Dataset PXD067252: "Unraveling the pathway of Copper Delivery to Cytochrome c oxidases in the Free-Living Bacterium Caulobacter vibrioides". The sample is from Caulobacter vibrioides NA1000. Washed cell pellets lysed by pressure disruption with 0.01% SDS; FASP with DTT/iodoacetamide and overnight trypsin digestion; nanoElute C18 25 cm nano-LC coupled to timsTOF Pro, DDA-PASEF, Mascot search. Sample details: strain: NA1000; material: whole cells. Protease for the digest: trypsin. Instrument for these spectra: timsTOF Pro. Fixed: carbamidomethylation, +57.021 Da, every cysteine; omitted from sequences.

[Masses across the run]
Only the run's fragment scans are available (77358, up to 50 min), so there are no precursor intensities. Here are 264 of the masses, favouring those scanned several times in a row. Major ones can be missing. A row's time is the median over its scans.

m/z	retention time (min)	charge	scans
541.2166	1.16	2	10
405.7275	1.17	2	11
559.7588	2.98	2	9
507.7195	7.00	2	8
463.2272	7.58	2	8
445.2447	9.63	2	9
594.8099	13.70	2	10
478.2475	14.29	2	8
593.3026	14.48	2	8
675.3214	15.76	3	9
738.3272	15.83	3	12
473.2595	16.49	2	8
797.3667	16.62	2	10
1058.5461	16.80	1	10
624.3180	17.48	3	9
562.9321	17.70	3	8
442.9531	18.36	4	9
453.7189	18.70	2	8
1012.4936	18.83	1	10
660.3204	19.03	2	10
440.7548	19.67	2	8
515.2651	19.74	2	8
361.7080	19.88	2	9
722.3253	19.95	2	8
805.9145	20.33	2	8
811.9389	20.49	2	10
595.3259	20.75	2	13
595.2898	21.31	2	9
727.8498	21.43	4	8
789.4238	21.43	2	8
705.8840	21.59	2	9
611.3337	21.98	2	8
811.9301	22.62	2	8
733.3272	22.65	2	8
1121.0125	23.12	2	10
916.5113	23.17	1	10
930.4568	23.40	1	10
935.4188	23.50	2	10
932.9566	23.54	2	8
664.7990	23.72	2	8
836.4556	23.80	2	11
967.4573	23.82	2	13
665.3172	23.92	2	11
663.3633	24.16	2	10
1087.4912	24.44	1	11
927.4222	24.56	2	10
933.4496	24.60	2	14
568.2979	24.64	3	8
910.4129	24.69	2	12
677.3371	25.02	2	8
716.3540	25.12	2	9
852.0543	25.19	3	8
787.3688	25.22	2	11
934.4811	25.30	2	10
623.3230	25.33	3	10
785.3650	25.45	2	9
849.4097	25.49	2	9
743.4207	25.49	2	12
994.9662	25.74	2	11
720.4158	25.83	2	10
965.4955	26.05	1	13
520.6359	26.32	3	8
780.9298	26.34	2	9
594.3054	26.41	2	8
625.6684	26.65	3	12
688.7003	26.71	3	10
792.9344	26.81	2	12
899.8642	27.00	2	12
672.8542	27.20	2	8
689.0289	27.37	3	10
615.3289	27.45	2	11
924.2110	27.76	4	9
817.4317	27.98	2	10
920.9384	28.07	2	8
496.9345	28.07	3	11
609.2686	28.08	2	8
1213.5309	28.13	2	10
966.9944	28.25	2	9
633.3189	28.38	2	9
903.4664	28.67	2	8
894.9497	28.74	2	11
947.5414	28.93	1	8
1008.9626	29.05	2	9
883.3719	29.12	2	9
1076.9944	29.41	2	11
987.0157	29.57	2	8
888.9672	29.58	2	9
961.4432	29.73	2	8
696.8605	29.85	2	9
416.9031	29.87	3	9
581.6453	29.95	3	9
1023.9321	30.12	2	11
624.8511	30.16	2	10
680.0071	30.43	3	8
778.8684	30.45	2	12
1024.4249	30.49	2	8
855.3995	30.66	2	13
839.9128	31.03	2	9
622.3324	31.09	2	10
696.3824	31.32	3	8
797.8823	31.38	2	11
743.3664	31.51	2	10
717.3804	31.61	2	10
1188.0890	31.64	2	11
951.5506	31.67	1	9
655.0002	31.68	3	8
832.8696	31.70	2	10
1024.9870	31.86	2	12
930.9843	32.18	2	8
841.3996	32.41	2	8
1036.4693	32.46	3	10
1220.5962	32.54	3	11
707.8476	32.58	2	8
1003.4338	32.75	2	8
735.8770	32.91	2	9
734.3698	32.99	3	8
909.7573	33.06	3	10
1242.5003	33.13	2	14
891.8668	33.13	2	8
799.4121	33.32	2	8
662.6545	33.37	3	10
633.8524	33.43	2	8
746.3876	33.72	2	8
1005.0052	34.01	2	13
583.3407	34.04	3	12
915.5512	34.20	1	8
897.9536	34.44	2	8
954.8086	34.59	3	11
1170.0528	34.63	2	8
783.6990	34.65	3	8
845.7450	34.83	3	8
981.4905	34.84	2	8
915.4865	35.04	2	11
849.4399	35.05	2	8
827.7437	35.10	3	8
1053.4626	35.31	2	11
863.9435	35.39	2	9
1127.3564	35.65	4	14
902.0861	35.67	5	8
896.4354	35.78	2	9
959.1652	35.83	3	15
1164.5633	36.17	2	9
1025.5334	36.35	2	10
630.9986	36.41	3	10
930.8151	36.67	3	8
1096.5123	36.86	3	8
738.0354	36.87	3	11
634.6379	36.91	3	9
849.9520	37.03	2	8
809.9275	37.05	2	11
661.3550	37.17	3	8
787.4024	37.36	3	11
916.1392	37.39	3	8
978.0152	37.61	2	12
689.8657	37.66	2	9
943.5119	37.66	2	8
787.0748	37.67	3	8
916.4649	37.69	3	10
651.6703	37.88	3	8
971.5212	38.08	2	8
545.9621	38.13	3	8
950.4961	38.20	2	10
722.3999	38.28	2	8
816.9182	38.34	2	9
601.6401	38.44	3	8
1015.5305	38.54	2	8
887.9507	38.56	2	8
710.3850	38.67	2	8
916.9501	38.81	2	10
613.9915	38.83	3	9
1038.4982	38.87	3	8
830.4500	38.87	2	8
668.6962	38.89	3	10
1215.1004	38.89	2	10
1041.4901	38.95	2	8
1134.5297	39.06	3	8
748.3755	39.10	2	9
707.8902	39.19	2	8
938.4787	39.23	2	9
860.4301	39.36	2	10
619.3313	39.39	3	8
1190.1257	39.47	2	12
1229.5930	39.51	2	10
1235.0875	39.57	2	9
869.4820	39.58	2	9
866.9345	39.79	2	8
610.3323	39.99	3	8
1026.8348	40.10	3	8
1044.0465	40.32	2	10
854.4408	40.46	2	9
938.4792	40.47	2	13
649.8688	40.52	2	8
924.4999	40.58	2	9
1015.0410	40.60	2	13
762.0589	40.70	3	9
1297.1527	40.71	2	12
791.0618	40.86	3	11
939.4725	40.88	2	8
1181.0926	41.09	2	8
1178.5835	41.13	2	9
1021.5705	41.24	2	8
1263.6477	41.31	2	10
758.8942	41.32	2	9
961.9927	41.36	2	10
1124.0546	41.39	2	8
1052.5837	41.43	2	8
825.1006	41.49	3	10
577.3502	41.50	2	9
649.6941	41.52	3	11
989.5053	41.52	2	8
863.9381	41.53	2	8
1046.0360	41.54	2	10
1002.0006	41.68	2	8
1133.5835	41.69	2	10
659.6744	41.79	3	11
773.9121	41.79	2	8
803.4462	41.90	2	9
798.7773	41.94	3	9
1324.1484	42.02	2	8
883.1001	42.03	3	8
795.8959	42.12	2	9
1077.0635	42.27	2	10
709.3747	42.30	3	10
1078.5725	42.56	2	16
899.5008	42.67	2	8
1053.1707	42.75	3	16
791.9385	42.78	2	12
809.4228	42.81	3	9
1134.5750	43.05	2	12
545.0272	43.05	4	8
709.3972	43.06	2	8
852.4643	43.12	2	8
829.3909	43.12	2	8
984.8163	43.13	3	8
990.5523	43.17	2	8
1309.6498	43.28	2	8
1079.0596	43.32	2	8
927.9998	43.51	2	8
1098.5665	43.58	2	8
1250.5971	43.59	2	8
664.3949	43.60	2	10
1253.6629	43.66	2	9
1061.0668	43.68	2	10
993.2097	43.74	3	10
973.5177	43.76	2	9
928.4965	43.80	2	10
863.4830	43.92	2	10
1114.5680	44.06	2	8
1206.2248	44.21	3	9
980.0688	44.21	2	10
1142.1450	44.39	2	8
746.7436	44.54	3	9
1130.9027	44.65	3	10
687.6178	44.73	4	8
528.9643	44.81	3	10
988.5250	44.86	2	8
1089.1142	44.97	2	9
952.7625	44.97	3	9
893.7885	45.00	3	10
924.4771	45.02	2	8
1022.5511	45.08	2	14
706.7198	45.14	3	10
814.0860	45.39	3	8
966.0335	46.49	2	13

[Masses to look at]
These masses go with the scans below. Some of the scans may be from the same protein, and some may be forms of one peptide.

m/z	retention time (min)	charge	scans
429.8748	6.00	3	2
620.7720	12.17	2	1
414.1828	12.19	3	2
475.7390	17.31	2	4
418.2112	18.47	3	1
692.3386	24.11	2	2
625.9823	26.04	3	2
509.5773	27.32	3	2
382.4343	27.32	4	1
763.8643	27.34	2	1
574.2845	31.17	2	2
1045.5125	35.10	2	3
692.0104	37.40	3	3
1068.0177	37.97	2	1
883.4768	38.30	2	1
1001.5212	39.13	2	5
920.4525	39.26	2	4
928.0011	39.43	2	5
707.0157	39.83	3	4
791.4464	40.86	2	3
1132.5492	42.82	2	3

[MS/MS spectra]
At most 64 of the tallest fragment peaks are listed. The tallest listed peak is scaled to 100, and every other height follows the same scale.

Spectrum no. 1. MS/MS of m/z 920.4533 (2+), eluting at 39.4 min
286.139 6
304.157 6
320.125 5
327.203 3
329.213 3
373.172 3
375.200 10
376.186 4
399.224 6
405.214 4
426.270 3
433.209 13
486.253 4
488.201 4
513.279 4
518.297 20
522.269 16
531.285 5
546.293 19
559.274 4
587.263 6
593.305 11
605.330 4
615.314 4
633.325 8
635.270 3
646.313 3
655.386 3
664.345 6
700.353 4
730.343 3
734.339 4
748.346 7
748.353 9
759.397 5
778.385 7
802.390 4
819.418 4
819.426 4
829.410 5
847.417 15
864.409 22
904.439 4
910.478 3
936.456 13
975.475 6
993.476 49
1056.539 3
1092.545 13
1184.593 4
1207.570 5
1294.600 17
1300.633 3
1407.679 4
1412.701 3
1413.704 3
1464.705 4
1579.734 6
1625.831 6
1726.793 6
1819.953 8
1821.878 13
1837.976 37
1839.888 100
Fragment ions: 286.139 [internal DGL] | 304.157 [y2] | 320.125 [internal FDG] | 373.172 [internal DGLS] | 375.200 [y3] | 376.186 [b3] | 405.214 [a4] | 433.209 [b4] | 518.297 [a5] | 522.269 [y4] | 546.293 [b5] | 593.305 [y5] | 605.330 [a6] | 615.314 [b6-H2O] | 633.325 [b6] | 664.345 [y6] | 730.343 [b7-H2O] | 748.353 [b7] | 778.385 [y7] | 819.426 [a8] | 829.410 [b8-H2O] | 847.417 [b8] | 904.439 [b9] | 936.456 [y9] | 975.475 [b10] | 993.476 [y10] | 1092.545 [y11] | 1207.570 [y12] | 1294.600 [y13] | 1300.633 [b14-H2O] | 1407.679 [y14] | 1464.705 [y15] | 1579.734 [y16] | 1726.793 [y17] | 1839.888 [precursor]
Putative peptide: LFDGLSDVGASNAAFAER
Certainty: confident
Protein: Probable chemoreceptor glutamine deamidase CheD (cheD, B8GZ98)

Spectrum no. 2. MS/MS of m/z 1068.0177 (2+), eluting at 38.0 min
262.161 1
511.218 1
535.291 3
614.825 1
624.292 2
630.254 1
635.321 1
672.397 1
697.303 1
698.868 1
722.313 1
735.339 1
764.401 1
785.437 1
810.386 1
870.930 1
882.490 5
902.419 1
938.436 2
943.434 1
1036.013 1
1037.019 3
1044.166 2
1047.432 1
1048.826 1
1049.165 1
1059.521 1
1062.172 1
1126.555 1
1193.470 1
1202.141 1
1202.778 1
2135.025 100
Fragment ions: 535.291 [y5] | 735.339 [b13-H2O^2] | 785.437 [y7] | 810.386 [b6] | 882.490 [y8] | 902.419 [y16^2] | 1036.013 [precursor-CH4SO^2] | 2135.025 [precursor]
Putative peptide: LFAYEWAEGGEPHIM(+15.99)AVAK
Certainty: fairly confident
Protein: Acetylornithine aminotransferase 2 (argD2, Q9A652)

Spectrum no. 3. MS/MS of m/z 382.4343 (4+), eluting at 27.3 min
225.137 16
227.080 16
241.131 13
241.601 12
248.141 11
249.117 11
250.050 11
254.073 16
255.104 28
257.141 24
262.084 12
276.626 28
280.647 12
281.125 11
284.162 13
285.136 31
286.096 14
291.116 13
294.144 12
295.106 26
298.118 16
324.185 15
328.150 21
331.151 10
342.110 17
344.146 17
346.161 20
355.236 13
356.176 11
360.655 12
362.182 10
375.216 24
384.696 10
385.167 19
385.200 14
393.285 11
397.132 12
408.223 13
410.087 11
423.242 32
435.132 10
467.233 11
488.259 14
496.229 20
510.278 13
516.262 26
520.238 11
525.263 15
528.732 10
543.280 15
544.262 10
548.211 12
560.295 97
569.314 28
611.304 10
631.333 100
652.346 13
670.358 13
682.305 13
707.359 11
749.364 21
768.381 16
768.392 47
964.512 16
Fragment ions: 280.647 [y4^2] | 346.161 [internal HAH] | 384.696 [y6^2] | 423.242 [y3] | 560.295 [y4] | 631.333 [y5] | 768.392 [y6] | 964.512 [y8-H2O]
Putative peptide: WGDADTLHAHFTR
Certainty: fairly confident
Protein: prephenate dehydrogenase (CCNA_02307, A0A0H3CA35)

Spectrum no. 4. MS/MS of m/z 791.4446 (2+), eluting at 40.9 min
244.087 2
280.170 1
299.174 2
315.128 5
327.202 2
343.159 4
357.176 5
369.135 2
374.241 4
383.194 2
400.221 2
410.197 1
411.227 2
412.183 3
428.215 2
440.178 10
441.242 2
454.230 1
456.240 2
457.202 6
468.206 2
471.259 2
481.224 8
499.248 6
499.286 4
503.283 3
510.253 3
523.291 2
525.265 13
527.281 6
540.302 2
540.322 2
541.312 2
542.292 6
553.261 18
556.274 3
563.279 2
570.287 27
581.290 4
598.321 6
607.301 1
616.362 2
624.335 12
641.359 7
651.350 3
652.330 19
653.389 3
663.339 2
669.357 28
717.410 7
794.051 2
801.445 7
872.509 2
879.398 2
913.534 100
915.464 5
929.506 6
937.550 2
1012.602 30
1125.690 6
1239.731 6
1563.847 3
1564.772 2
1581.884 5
Fragment ions: 315.128 [internal AEN] | 327.202 [internal NLV] | 343.159 [b4] | 357.176 [internal ENL] | 374.241 [y4] | 428.215 [internal AENL] | 440.178 [b5-NH3] | 457.202 [b5] | 503.283 [y5] | 540.302 [internal PVTLE] | 542.292 [a6] | 553.261 [b6-NH3] | 570.287 [b6] | 616.362 [y6] | 641.359 [a7] | 651.350 [b7-H2O] | 652.330 [b7-NH3] | 653.389 [internal PVTLEL] | 669.357 [b7] | 717.410 [y7] | 913.534 [y9] | 1012.602 [y10] | 1125.690 [y11] | 1239.731 [y12] | 1581.884 [precursor]
Putative peptide: AAAENLVPVTLELGGK
Certainty: confident
Protein: Probable coniferyl aldehyde dehydrogenase (calB, Q9A777)

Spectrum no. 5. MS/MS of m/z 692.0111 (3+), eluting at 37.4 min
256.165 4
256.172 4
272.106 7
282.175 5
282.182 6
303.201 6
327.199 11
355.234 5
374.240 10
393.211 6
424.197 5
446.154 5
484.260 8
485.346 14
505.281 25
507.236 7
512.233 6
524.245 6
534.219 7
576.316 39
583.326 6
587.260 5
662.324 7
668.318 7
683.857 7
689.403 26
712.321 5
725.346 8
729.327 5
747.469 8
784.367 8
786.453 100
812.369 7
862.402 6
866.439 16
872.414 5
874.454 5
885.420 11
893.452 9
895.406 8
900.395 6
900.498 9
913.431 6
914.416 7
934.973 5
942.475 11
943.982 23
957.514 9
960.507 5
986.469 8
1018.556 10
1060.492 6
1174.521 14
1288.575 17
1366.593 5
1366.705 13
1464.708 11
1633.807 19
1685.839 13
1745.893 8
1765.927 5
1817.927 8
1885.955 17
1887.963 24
Fragment ions: 272.106 [b3-H2O] | 282.182 [internal PLA] | 303.201 [y3] | 374.240 [y4] | 484.260 [internal PLAMA] | 505.281 [y5] | 576.316 [y6] | 583.326 [internal PLAMAV] | 668.318 [b7] | 689.403 [y7] | 725.346 [b8] | 786.453 [y8] | 812.369 [b9] | 885.420 [a10] | 895.406 [b10-H2O] | 900.498 [y9] | 913.431 [b10] | 934.973 [y20-NH3^2] | 957.514 [y10] | 1060.492 [b11] | 1174.521 [b13] | 1288.575 [b14] | 1685.839 [y18] | 1885.955 [y20]
Putative peptide: GMTVAAHGSTFGGNPLAMAVGK
Certainty: confident
Protein: Acetylornithine aminotransferase 2 (argD2, Q9A652)

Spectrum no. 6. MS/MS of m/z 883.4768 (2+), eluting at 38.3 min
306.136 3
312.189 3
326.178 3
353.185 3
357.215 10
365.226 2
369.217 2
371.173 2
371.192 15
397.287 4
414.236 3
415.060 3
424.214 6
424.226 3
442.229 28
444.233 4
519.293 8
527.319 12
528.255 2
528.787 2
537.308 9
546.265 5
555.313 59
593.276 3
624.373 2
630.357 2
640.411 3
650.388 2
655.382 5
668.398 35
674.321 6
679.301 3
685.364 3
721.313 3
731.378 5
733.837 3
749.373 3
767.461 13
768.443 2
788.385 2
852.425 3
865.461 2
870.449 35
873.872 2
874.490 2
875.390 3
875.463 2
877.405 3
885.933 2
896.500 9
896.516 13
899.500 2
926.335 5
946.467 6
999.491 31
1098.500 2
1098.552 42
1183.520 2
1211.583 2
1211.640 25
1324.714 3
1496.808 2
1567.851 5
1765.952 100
Fragment ions: 353.185 [b4-H2O] | 357.215 [internal TAAI] | 371.192 [b4] | 414.236 [a5] | 424.214 [b5-H2O] | 442.229 [b5] | 527.319 [a6] | 528.255 [y6-H2O] | 537.308 [b6-H2O] | 546.265 [y6] | 555.313 [b6] | 650.388 [b7-H2O] | 668.398 [b7] | 674.321 [y7] | 767.461 [b8] | 852.425 [y9-H2O] | 870.449 [y9] | 896.516 [b9] | 999.491 [y10] | 1098.552 [y11] | 1211.640 [y12] | 1324.714 [y13] | 1567.851 [y16] | 1765.952 [precursor]
Putative peptide: PTTAAIIVEPVQGEGGAR
Certainty: confident
Protein: Acetylornithine aminotransferase 2 (argD2, Q9A652)

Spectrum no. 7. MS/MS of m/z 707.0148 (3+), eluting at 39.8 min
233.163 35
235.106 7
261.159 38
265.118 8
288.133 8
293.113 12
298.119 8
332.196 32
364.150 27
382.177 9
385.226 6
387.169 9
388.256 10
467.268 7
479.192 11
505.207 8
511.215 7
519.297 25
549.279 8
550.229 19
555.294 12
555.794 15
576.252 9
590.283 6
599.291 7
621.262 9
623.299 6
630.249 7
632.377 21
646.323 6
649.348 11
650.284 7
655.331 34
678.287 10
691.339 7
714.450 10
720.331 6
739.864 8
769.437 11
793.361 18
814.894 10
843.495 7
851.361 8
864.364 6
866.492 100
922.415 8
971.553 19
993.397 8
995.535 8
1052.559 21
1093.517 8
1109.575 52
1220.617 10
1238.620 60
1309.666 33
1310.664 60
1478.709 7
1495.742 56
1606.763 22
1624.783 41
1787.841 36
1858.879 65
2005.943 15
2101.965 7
Compared with scan 2, the neutral mass is about 16.00 Da lighter. Moved by the same mass: scan 2's y5 to 519.297, y7 to 769.437, y8 to 866.492.
Fragment ions: 233.163 [a2] | 235.106 [internal AY] | 261.159 [b2] | 265.118 [internal YE-CO] | 293.113 [internal YE] | 332.196 [b3] | 364.150 [internal AYE] | 382.177 [internal FAY] | 385.226 [y7^2] | 387.169 [internal EWA] | 388.256 [y4] | 479.192 [internal YEW] | 511.215 [internal FAYE] | 519.297 [y5] | 550.229 [internal AYEW] | 555.294 [y11^2] | 555.794 [y11^2 13C] | 632.377 [y6] | 646.323 [y13-H2O^2] | 649.348 [internal PHIMAV] | 655.331 [y13^2] | 739.864 [y14-NH3^2] | 769.437 [y7] | 866.492 [y8] | 995.535 [y9] | 1052.559 [y10] | 1109.575 [y11] | 1220.617 [y12-H2O] | 1238.620 [y12] | 1309.666 [y13] | 1478.709 [y14-NH3] | 1495.742 [y14] | 1606.763 [y15-H2O] | 1624.783 [y15] | 1787.841 [y16] | 1858.879 [y17] | 2005.943 [y18]
Putative peptide: LFAYEWAEGGEPHIMAVAK
Certainty: confident
Protein: Acetylornithine aminotransferase 2 (argD2, Q9A652)

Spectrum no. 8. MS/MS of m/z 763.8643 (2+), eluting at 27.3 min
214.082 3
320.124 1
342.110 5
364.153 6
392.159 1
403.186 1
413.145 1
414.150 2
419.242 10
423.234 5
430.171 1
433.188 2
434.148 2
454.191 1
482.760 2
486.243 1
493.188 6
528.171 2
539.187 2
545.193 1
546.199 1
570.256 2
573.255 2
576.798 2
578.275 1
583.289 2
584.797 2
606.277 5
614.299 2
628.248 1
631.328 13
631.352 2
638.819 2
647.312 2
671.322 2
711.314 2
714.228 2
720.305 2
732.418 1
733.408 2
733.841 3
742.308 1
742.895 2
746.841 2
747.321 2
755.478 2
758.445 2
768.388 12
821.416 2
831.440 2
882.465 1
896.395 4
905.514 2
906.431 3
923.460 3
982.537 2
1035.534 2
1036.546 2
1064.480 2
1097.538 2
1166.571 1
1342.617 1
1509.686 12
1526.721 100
Same neutral mass as scan 3, at another charge and at about the same time. Recurring here: scan 3's y3, y5 and y6.
Fragment ions: 423.234 [y3] | 430.171 [b4] | 482.760 [y8-H2O^2] | 545.193 [b5] | 584.797 [y10^2] | 614.299 [y5-NH3] | 628.248 [b6-H2O] | 631.328 [y5] | 768.388 [y6] | 896.395 [b8] | 982.537 [y8] | 1097.538 [y9]
Putative peptide: WGDADTLHAHFTR
Certainty: confident
Protein: prephenate dehydrogenase (CCNA_02307, A0A0H3CA35)
Another precursor seems to contribute: AYEEITNCKPFR/2 at m/z 764.37, with 419.242 [y3] | 493.188 [b4] | 606.277 [b5] | 1035.534 [y8]

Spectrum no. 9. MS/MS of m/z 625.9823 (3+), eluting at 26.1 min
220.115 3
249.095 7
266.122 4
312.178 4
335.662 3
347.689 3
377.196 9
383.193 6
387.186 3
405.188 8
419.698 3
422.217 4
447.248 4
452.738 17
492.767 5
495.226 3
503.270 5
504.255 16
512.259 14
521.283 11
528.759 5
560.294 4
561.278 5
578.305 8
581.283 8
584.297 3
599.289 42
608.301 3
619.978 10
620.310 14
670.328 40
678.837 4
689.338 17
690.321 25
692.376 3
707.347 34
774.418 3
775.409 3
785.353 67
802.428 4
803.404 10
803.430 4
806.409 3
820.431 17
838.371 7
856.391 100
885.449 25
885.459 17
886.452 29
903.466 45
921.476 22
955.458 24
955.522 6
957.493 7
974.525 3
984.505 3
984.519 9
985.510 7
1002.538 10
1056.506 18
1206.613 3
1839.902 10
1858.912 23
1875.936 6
Fragment ions: 249.095 [b2-NH3] | 266.122 [b2] | 312.178 [y2] | 387.186 [internal TVAD] | 405.188 [b4-NH3] | 419.698 [y8-H2O^2] | 422.217 [b4] | 495.226 [y4-NH3] | 503.270 [b5-H2O] | 504.255 [b5-NH3] | 512.259 [y4] | 521.283 [b5] | 528.759 [y10^2] | 560.294 [b6-H2O] | 561.278 [b6-NH3] | 578.305 [b6] | 581.283 [y5-H2O] | 599.289 [y5] | 619.978 [precursor-H2O^3] | 620.310 [precursor-NH3^3] | 670.328 [y6] | 689.338 [b7-H2O] | 690.321 [b7-NH3] | 707.347 [b7] | 785.353 [y7] | 802.428 [b8-H2O] | 803.404 [b8-NH3] | 820.431 [b8] | 856.391 [y8] | 903.466 [b9-H2O] | 921.476 [b9] | 955.458 [y9] | 1002.538 [b10-H2O] | 1056.506 [y10] | 1206.613 [b12] | 1875.936 [precursor]
Putative peptide: QHGVVGEITVADASEAHR
Certainty: confident
Protein: prephenate dehydrogenase (CCNA_02307, A0A0H3CA35)

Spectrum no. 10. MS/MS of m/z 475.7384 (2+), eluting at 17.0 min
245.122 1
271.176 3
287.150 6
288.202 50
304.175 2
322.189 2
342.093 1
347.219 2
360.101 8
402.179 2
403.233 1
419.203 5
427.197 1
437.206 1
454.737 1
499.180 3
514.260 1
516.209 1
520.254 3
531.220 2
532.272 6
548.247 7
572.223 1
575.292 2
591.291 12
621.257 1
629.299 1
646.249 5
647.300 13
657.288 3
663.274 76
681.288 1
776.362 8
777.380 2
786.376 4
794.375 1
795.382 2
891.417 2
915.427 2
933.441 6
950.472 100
Fragment ions: no assignments
Putative peptide: none found

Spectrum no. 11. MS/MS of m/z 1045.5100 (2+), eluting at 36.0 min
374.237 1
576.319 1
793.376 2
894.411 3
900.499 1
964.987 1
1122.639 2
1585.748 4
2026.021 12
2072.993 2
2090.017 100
Compared with scan 5, the neutral mass is about 15.99 Da heavier. Shared peaks include scan 5's y4, y6 and y9.
Fragment ions: 374.237 [y4] | 576.319 [y6] | 793.376 [b17^2] | 894.411 [b19^2] | 900.499 [y9] | 1585.748 [b17] | 2090.017 [precursor]
Putative peptide: GM(+15.99)TVAAHGSTFGGNPLAMAVGK
Certainty: tentative
Protein: Acetylornithine aminotransferase 2 (argD2, Q9A652), if the peptide is right

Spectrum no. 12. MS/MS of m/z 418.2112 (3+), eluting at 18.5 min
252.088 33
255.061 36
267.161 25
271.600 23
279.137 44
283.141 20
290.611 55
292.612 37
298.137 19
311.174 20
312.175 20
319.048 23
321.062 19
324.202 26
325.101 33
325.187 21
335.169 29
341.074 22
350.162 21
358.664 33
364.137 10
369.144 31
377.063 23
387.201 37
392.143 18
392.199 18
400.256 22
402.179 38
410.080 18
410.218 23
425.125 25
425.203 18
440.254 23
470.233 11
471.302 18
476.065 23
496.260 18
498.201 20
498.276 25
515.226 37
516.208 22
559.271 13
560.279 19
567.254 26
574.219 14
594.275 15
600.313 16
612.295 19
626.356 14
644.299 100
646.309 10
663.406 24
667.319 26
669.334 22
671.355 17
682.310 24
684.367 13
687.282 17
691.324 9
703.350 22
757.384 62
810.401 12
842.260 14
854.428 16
Fragment ions: 279.137 [y5^2] | 283.141 [b3] | 470.233 [y4] | 496.260 [b5] | 644.299 [y6] | 757.384 [y7]
Putative peptide: NAPVNLSSDAHK
Certainty: fairly confident
Protein: Probable coniferyl aldehyde dehydrogenase (calB, Q9A777)

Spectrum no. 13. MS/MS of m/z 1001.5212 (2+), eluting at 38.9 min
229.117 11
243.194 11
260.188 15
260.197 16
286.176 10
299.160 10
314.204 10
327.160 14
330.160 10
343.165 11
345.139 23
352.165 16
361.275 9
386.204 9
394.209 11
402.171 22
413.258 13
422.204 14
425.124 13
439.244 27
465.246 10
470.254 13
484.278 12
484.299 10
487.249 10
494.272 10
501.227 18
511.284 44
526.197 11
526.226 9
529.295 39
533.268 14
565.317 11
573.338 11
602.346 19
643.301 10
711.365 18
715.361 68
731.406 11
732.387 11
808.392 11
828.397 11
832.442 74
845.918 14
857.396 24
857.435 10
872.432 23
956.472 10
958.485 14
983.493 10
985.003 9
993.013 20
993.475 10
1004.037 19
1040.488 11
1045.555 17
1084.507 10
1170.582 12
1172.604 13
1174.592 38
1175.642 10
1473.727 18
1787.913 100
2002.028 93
Fragment ions: 229.117 [internal DL] | 260.197 [y2] | 314.204 [b3] | 345.139 [internal TEN] | 511.284 [b6-H2O] | 529.295 [b6] | 602.346 [y5] | 715.361 [b8] | 731.406 [y6] | 832.442 [y7] | 993.013 [precursor-NH3^2] | 1045.555 [y9] | 1170.582 [b12] | 1174.592 [y10] | 1473.727 [y13] | 1787.913 [y17] | 2002.028 [precursor]
Putative peptide: TIVGSAADLENVTENEVIK
Certainty: confident
Protein: prephenate dehydrogenase (CCNA_02307, A0A0H3CA35)

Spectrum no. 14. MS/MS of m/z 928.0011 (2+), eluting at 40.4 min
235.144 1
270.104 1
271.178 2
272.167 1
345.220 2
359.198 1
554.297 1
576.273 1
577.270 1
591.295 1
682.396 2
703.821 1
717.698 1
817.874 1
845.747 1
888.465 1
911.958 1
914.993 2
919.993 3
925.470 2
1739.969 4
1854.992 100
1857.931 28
Fragment ions: 271.178 [y2-NH3] | 345.220 [y3] | 888.465 [y8] | 1739.969 [y16] | 1854.992 [precursor]
Putative peptide: DIAPMLGLRPPYGEGIR
Certainty: tentative
Protein: Probable coniferyl aldehyde dehydrogenase (calB, Q9A777), if the peptide is right

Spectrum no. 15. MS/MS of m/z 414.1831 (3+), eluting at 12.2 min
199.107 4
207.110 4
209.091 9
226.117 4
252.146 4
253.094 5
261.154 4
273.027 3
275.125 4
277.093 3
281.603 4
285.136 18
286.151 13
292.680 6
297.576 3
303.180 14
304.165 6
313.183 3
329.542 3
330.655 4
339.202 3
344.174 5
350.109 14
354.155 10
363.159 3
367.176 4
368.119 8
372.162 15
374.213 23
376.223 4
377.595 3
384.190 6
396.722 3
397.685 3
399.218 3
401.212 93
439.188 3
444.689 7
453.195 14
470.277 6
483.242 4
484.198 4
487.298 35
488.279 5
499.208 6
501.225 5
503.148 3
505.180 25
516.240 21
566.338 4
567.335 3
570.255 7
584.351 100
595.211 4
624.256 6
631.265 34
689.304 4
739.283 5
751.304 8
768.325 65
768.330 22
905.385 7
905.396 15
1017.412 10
Fragment ions: 286.151 [y2-H2O] | 304.165 [y2] | 354.155 [b6-H2O^2] | 363.159 [b6^2] | 368.119 [internal HDD] | 384.190 [y3-NH3] | 401.212 [y3] | 444.689 [y7-NH3^2] | 453.195 [y7^2] | 499.208 [y4-NH3] | 505.180 [internal HHDD] | 516.240 [y4] | 570.255 [y9^2] | 631.265 [y5] | 751.304 [y6-NH3] | 768.325 [y6] | 905.385 [y7]
Putative peptide: TSFHHDDPER
Certainty: confident
Protein: Probable chemoreceptor glutamine deamidase CheD (cheD, B8GZ98)

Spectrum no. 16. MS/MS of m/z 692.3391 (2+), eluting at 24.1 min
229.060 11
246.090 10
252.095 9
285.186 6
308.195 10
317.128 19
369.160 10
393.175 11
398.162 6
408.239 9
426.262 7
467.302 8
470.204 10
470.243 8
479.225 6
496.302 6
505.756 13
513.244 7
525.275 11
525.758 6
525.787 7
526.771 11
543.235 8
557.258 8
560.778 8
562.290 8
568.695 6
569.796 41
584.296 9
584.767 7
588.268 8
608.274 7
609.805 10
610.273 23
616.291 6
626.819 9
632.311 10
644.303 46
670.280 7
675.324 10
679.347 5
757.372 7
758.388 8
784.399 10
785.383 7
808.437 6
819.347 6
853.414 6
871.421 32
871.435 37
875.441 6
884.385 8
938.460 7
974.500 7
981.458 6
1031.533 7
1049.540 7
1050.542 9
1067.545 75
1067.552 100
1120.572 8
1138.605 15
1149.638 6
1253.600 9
Compared with scan 12, the neutral mass is about 131.05 Da heavier. Shared peaks include that scan's y4, y6 and y7.
Fragment ions: 229.060 [b2-NH3] | 246.090 [b2] | 317.128 [b3] | 470.243 [y4] | 513.244 [b5] | 525.275 [y10-H2O^2] | 525.758 [y10-NH3^2] | 557.258 [y5] | 569.796 [y11^2] | 610.273 [b6-NH3] | 626.819 [y12^2] | 644.303 [y6] | 757.372 [y7] | 853.414 [y8-H2O] | 871.421 [y8] | 1049.540 [y10-H2O] | 1050.542 [y10-NH3] | 1067.545 [y10] | 1120.572 [y11-H2O] | 1138.605 [y11]
Putative peptide: MNAPVNLSSDAHK
Certainty: confident
Protein: Probable coniferyl aldehyde dehydrogenase (calB, Q9A777)

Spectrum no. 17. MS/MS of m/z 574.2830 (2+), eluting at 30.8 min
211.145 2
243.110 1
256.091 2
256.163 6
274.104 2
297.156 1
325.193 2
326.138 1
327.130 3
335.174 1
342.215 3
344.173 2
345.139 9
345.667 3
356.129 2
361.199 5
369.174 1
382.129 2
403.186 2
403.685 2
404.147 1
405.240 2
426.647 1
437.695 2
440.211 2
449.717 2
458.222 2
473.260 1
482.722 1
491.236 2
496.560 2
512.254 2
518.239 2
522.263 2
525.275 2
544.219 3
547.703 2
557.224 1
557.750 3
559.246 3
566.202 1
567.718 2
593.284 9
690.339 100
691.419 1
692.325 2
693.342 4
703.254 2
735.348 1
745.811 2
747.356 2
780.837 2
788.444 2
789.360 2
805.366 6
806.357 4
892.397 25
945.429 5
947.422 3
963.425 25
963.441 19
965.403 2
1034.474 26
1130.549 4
Fragment ions: 256.091 [internal ASD-H2O] | 256.163 [b3] | 274.104 [internal ASD] | 325.193 [b4-H2O] | 344.173 [y2-NH3] | 345.139 [internal AASD] | 345.667 [y5^2] | 361.199 [y2] | 403.186 [y6^2] | 437.695 [y7-H2O^2] | 440.211 [b5-H2O] | 458.222 [b5] | 593.284 [y4] | 690.339 [y5] | 805.366 [y6] | 892.397 [y7] | 945.429 [y8-H2O] | 963.441 [y8] | 1034.474 [y9]
Putative peptide: IAASDPTMWR
Certainty: confident
Protein: prephenate dehydrogenase (CCNA_02307, A0A0H3CA35)

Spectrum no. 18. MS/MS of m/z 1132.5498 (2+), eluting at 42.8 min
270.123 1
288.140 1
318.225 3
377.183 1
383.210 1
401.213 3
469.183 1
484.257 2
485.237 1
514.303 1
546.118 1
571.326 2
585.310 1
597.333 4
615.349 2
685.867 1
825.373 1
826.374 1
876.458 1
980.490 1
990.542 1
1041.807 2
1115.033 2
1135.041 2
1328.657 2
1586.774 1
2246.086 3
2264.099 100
Fragment ions: 270.123 [b2-H2O] | 383.210 [b3-H2O] | 401.213 [b3] | 514.303 [b4] | 597.333 [b5-H2O] | 615.349 [b5] | 825.373 [y15^2] | 2264.099 [precursor]
Putative peptide: WTILTPFESEDDHYAAAVAK
Certainty: tentative
Protein: prephenate dehydrogenase (CCNA_02307, A0A0H3CA35), if the peptide is right

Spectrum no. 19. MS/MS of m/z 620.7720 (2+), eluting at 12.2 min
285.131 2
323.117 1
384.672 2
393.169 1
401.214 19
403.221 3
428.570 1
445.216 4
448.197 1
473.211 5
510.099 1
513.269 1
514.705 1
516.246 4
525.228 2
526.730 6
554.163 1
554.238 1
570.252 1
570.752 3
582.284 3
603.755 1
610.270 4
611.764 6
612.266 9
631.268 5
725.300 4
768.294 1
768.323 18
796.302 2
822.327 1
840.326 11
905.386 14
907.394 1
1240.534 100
Same neutral mass as scan 15, at another charge and at about the same time. Recurring here: scan 15's y3, y4, y5, y6, y7 and y9^2.
Fragment ions: 384.672 [y6^2] | 401.214 [y3] | 445.216 [a4] | 473.211 [b4] | 516.246 [y4] | 526.730 [y8^2] | 570.252 [y9^2] | 610.270 [b5] | 611.764 [precursor-H2O^2] | 612.266 [precursor-NH3^2] | 631.268 [y5] | 725.300 [b6] | 768.323 [y6] | 822.327 [b7-H2O] | 840.326 [b7] | 905.386 [y7] | 1240.534 [precursor]
Putative peptide: TSFHHDDPER
Certainty: confident
Protein: Probable chemoreceptor glutamine deamidase CheD (cheD, B8GZ98)

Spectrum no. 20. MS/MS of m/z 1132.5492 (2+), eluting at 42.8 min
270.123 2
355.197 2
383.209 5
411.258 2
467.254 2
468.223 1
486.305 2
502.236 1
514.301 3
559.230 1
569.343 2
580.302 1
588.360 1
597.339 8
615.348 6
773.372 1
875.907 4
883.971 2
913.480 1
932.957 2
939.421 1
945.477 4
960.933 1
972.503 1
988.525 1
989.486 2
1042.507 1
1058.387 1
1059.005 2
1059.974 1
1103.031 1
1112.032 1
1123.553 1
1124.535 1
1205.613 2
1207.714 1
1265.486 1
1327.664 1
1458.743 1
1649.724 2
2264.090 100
Fragment ions: 270.123 [b2-H2O] | 383.209 [b3-H2O] | 486.305 [a4] | 514.301 [b4] | 597.339 [b5-H2O] | 615.348 [b5] | 875.907 [y16^2] | 945.477 [y9] | 988.525 [b8] | 1042.507 [y10-H2O] | 1123.553 [precursor-H2O^2] | 1649.724 [y15] | 2264.090 [precursor]
Putative peptide: WTILTPFESEDDHYAAAVAK
Certainty: tentative
Protein: prephenate dehydrogenase (CCNA_02307, A0A0H3CA35), if the peptide is right

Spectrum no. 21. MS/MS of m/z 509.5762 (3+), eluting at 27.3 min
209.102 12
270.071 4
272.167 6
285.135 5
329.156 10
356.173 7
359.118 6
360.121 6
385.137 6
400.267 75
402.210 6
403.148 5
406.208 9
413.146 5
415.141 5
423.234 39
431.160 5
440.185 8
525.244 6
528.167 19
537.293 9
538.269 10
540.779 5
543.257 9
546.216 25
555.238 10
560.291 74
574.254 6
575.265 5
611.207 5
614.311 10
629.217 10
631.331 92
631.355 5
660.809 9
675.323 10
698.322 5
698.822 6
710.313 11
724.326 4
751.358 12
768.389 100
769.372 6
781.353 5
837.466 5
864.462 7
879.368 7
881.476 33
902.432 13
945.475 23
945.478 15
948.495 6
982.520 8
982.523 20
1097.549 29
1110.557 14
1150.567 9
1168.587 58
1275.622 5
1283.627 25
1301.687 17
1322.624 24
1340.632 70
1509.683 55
Same neutral mass as scan 3, at another charge and at about the same time. The peaks in common include scan 3's y3, y4, y5 and y6.
Fragment ions: 209.102 [internal HA] | 285.135 [internal HF] | 356.173 [internal AHF] | 359.118 [internal GDAD] | 403.148 [internal DADT] | 406.208 [y3-NH3] | 423.234 [y3] | 560.291 [y4] | 614.311 [y5-NH3] | 631.331 [y5] | 751.358 [y6-NH3] | 768.389 [y6] | 881.476 [y7] | 982.520 [y8] | 1097.549 [y9] | 1150.567 [y10-H2O] | 1168.587 [y10] | 1322.624 [y12-H2O] | 1340.632 [y12]
Putative peptide: WGDADTLHAHFTR
Certainty: confident
Protein: prephenate dehydrogenase (CCNA_02307, A0A0H3CA35)

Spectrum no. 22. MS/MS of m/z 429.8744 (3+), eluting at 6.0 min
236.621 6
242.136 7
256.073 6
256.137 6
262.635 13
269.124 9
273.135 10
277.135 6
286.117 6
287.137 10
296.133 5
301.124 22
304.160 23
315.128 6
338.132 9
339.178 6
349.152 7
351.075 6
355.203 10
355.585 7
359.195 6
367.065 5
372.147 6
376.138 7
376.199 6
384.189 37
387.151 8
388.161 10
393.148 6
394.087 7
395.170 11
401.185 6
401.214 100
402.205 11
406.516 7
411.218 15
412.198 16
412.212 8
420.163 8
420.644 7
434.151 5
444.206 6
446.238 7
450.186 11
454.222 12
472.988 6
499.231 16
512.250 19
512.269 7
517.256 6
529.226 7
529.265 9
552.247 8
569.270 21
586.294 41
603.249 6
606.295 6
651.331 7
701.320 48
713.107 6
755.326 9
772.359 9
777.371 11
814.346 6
Fragment ions: 256.137 [y4-H2O^2] | 287.137 [y2-NH3] | 296.133 [internal HSA] | 304.160 [y2] | 384.189 [y3-NH3] | 388.161 [internal YHS] | 401.214 [y3] | 411.218 [b3-H2O] | 412.198 [b3-NH3] | 444.206 [b8^2] | 499.231 [b4-NH3] | 512.250 [y4-NH3] | 529.265 [y4] | 569.270 [y5-NH3] | 586.294 [y5] | 701.320 [y6] | 755.326 [y7-NH3] | 772.359 [y7]
Putative peptide: KYHSAN(+0.98)GQPER
Certainty: confident
Protein: Acetylornithine aminotransferase 2 (argD2, Q9A652)

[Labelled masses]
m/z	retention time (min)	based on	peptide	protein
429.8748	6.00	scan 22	KYHSAN(+0.98)GQPER	argD2
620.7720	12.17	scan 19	TSFHHDDPER	cheD
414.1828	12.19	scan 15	TSFHHDDPER	cheD
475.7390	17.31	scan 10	no label	-
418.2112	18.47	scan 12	NAPVNLSSDAHK	calB
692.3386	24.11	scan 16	MNAPVNLSSDAHK	calB
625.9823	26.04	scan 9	QHGVVGEITVADASEAHR	prephenate dehydrogenase (A0A0H3CA35)
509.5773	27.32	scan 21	WGDADTLHAHFTR	prephenate dehydrogenase (A0A0H3CA35)
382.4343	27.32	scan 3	WGDADTLHAHFTR	prephenate dehydrogenase (A0A0H3CA35)
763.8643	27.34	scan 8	WGDADTLHAHFTR	prephenate dehydrogenase (A0A0H3CA35)
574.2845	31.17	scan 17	IAASDPTMWR	prephenate dehydrogenase (A0A0H3CA35)
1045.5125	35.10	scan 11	GM(+15.99)TVAAHGSTFGGNPLAMAVGK (uncertain)	argD2, if the peptide is right
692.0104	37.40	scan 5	GMTVAAHGSTFGGNPLAMAVGK	argD2
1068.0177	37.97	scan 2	LFAYEWAEGGEPHIM(+15.99)AVAK	argD2
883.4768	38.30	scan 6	PTTAAIIVEPVQGEGGAR	argD2
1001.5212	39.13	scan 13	TIVGSAADLENVTENEVIK	prephenate dehydrogenase (A0A0H3CA35)
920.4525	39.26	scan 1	LFDGLSDVGASNAAFAER	cheD
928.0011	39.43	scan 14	DIAPMLGLRPPYGEGIR (uncertain)	calB, if the peptide is right
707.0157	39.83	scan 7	LFAYEWAEGGEPHIMAVAK	argD2
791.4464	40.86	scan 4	AAAENLVPVTLELGGK	calB
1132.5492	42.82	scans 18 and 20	WTILTPFESEDDHYAAAVAK (uncertain)	prephenate dehydrogenase (A0A0H3CA35), if the peptide is right

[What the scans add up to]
- Scans 1, 15 and 19: 2 peptides of Probable chemoreceptor glutamine deamidase CheD (cheD, B8GZ98). These scans cover residues 2-11 and 106-123 of its 187 residues.
- Scans 2, 5, 6, 7 and 22: 4 peptides of Acetylornithine aminotransferase 2 (argD2, Q9A652). These scans cover residues 118-128, 183-200, 236-254 and 274-295 of its 405 residues. Scan 11 may belong here too.
- Scans 3, 8, 9, 13, 17 and 21: 4 peptides of prephenate dehydrogenase (CCNA_02307, A0A0H3CA35). These scans cover residues 29-46, 204-222, 234-243 and 273-285 of its 312 residues. Scans 18 and 20 may belong here too.
- Scans 4, 12 and 16: 3 peptides of Probable coniferyl aldehyde dehydrogenase (calB, Q9A777). These scans cover residues 1-13 and 215-230 of its 485 residues. Scan 14 may belong here too.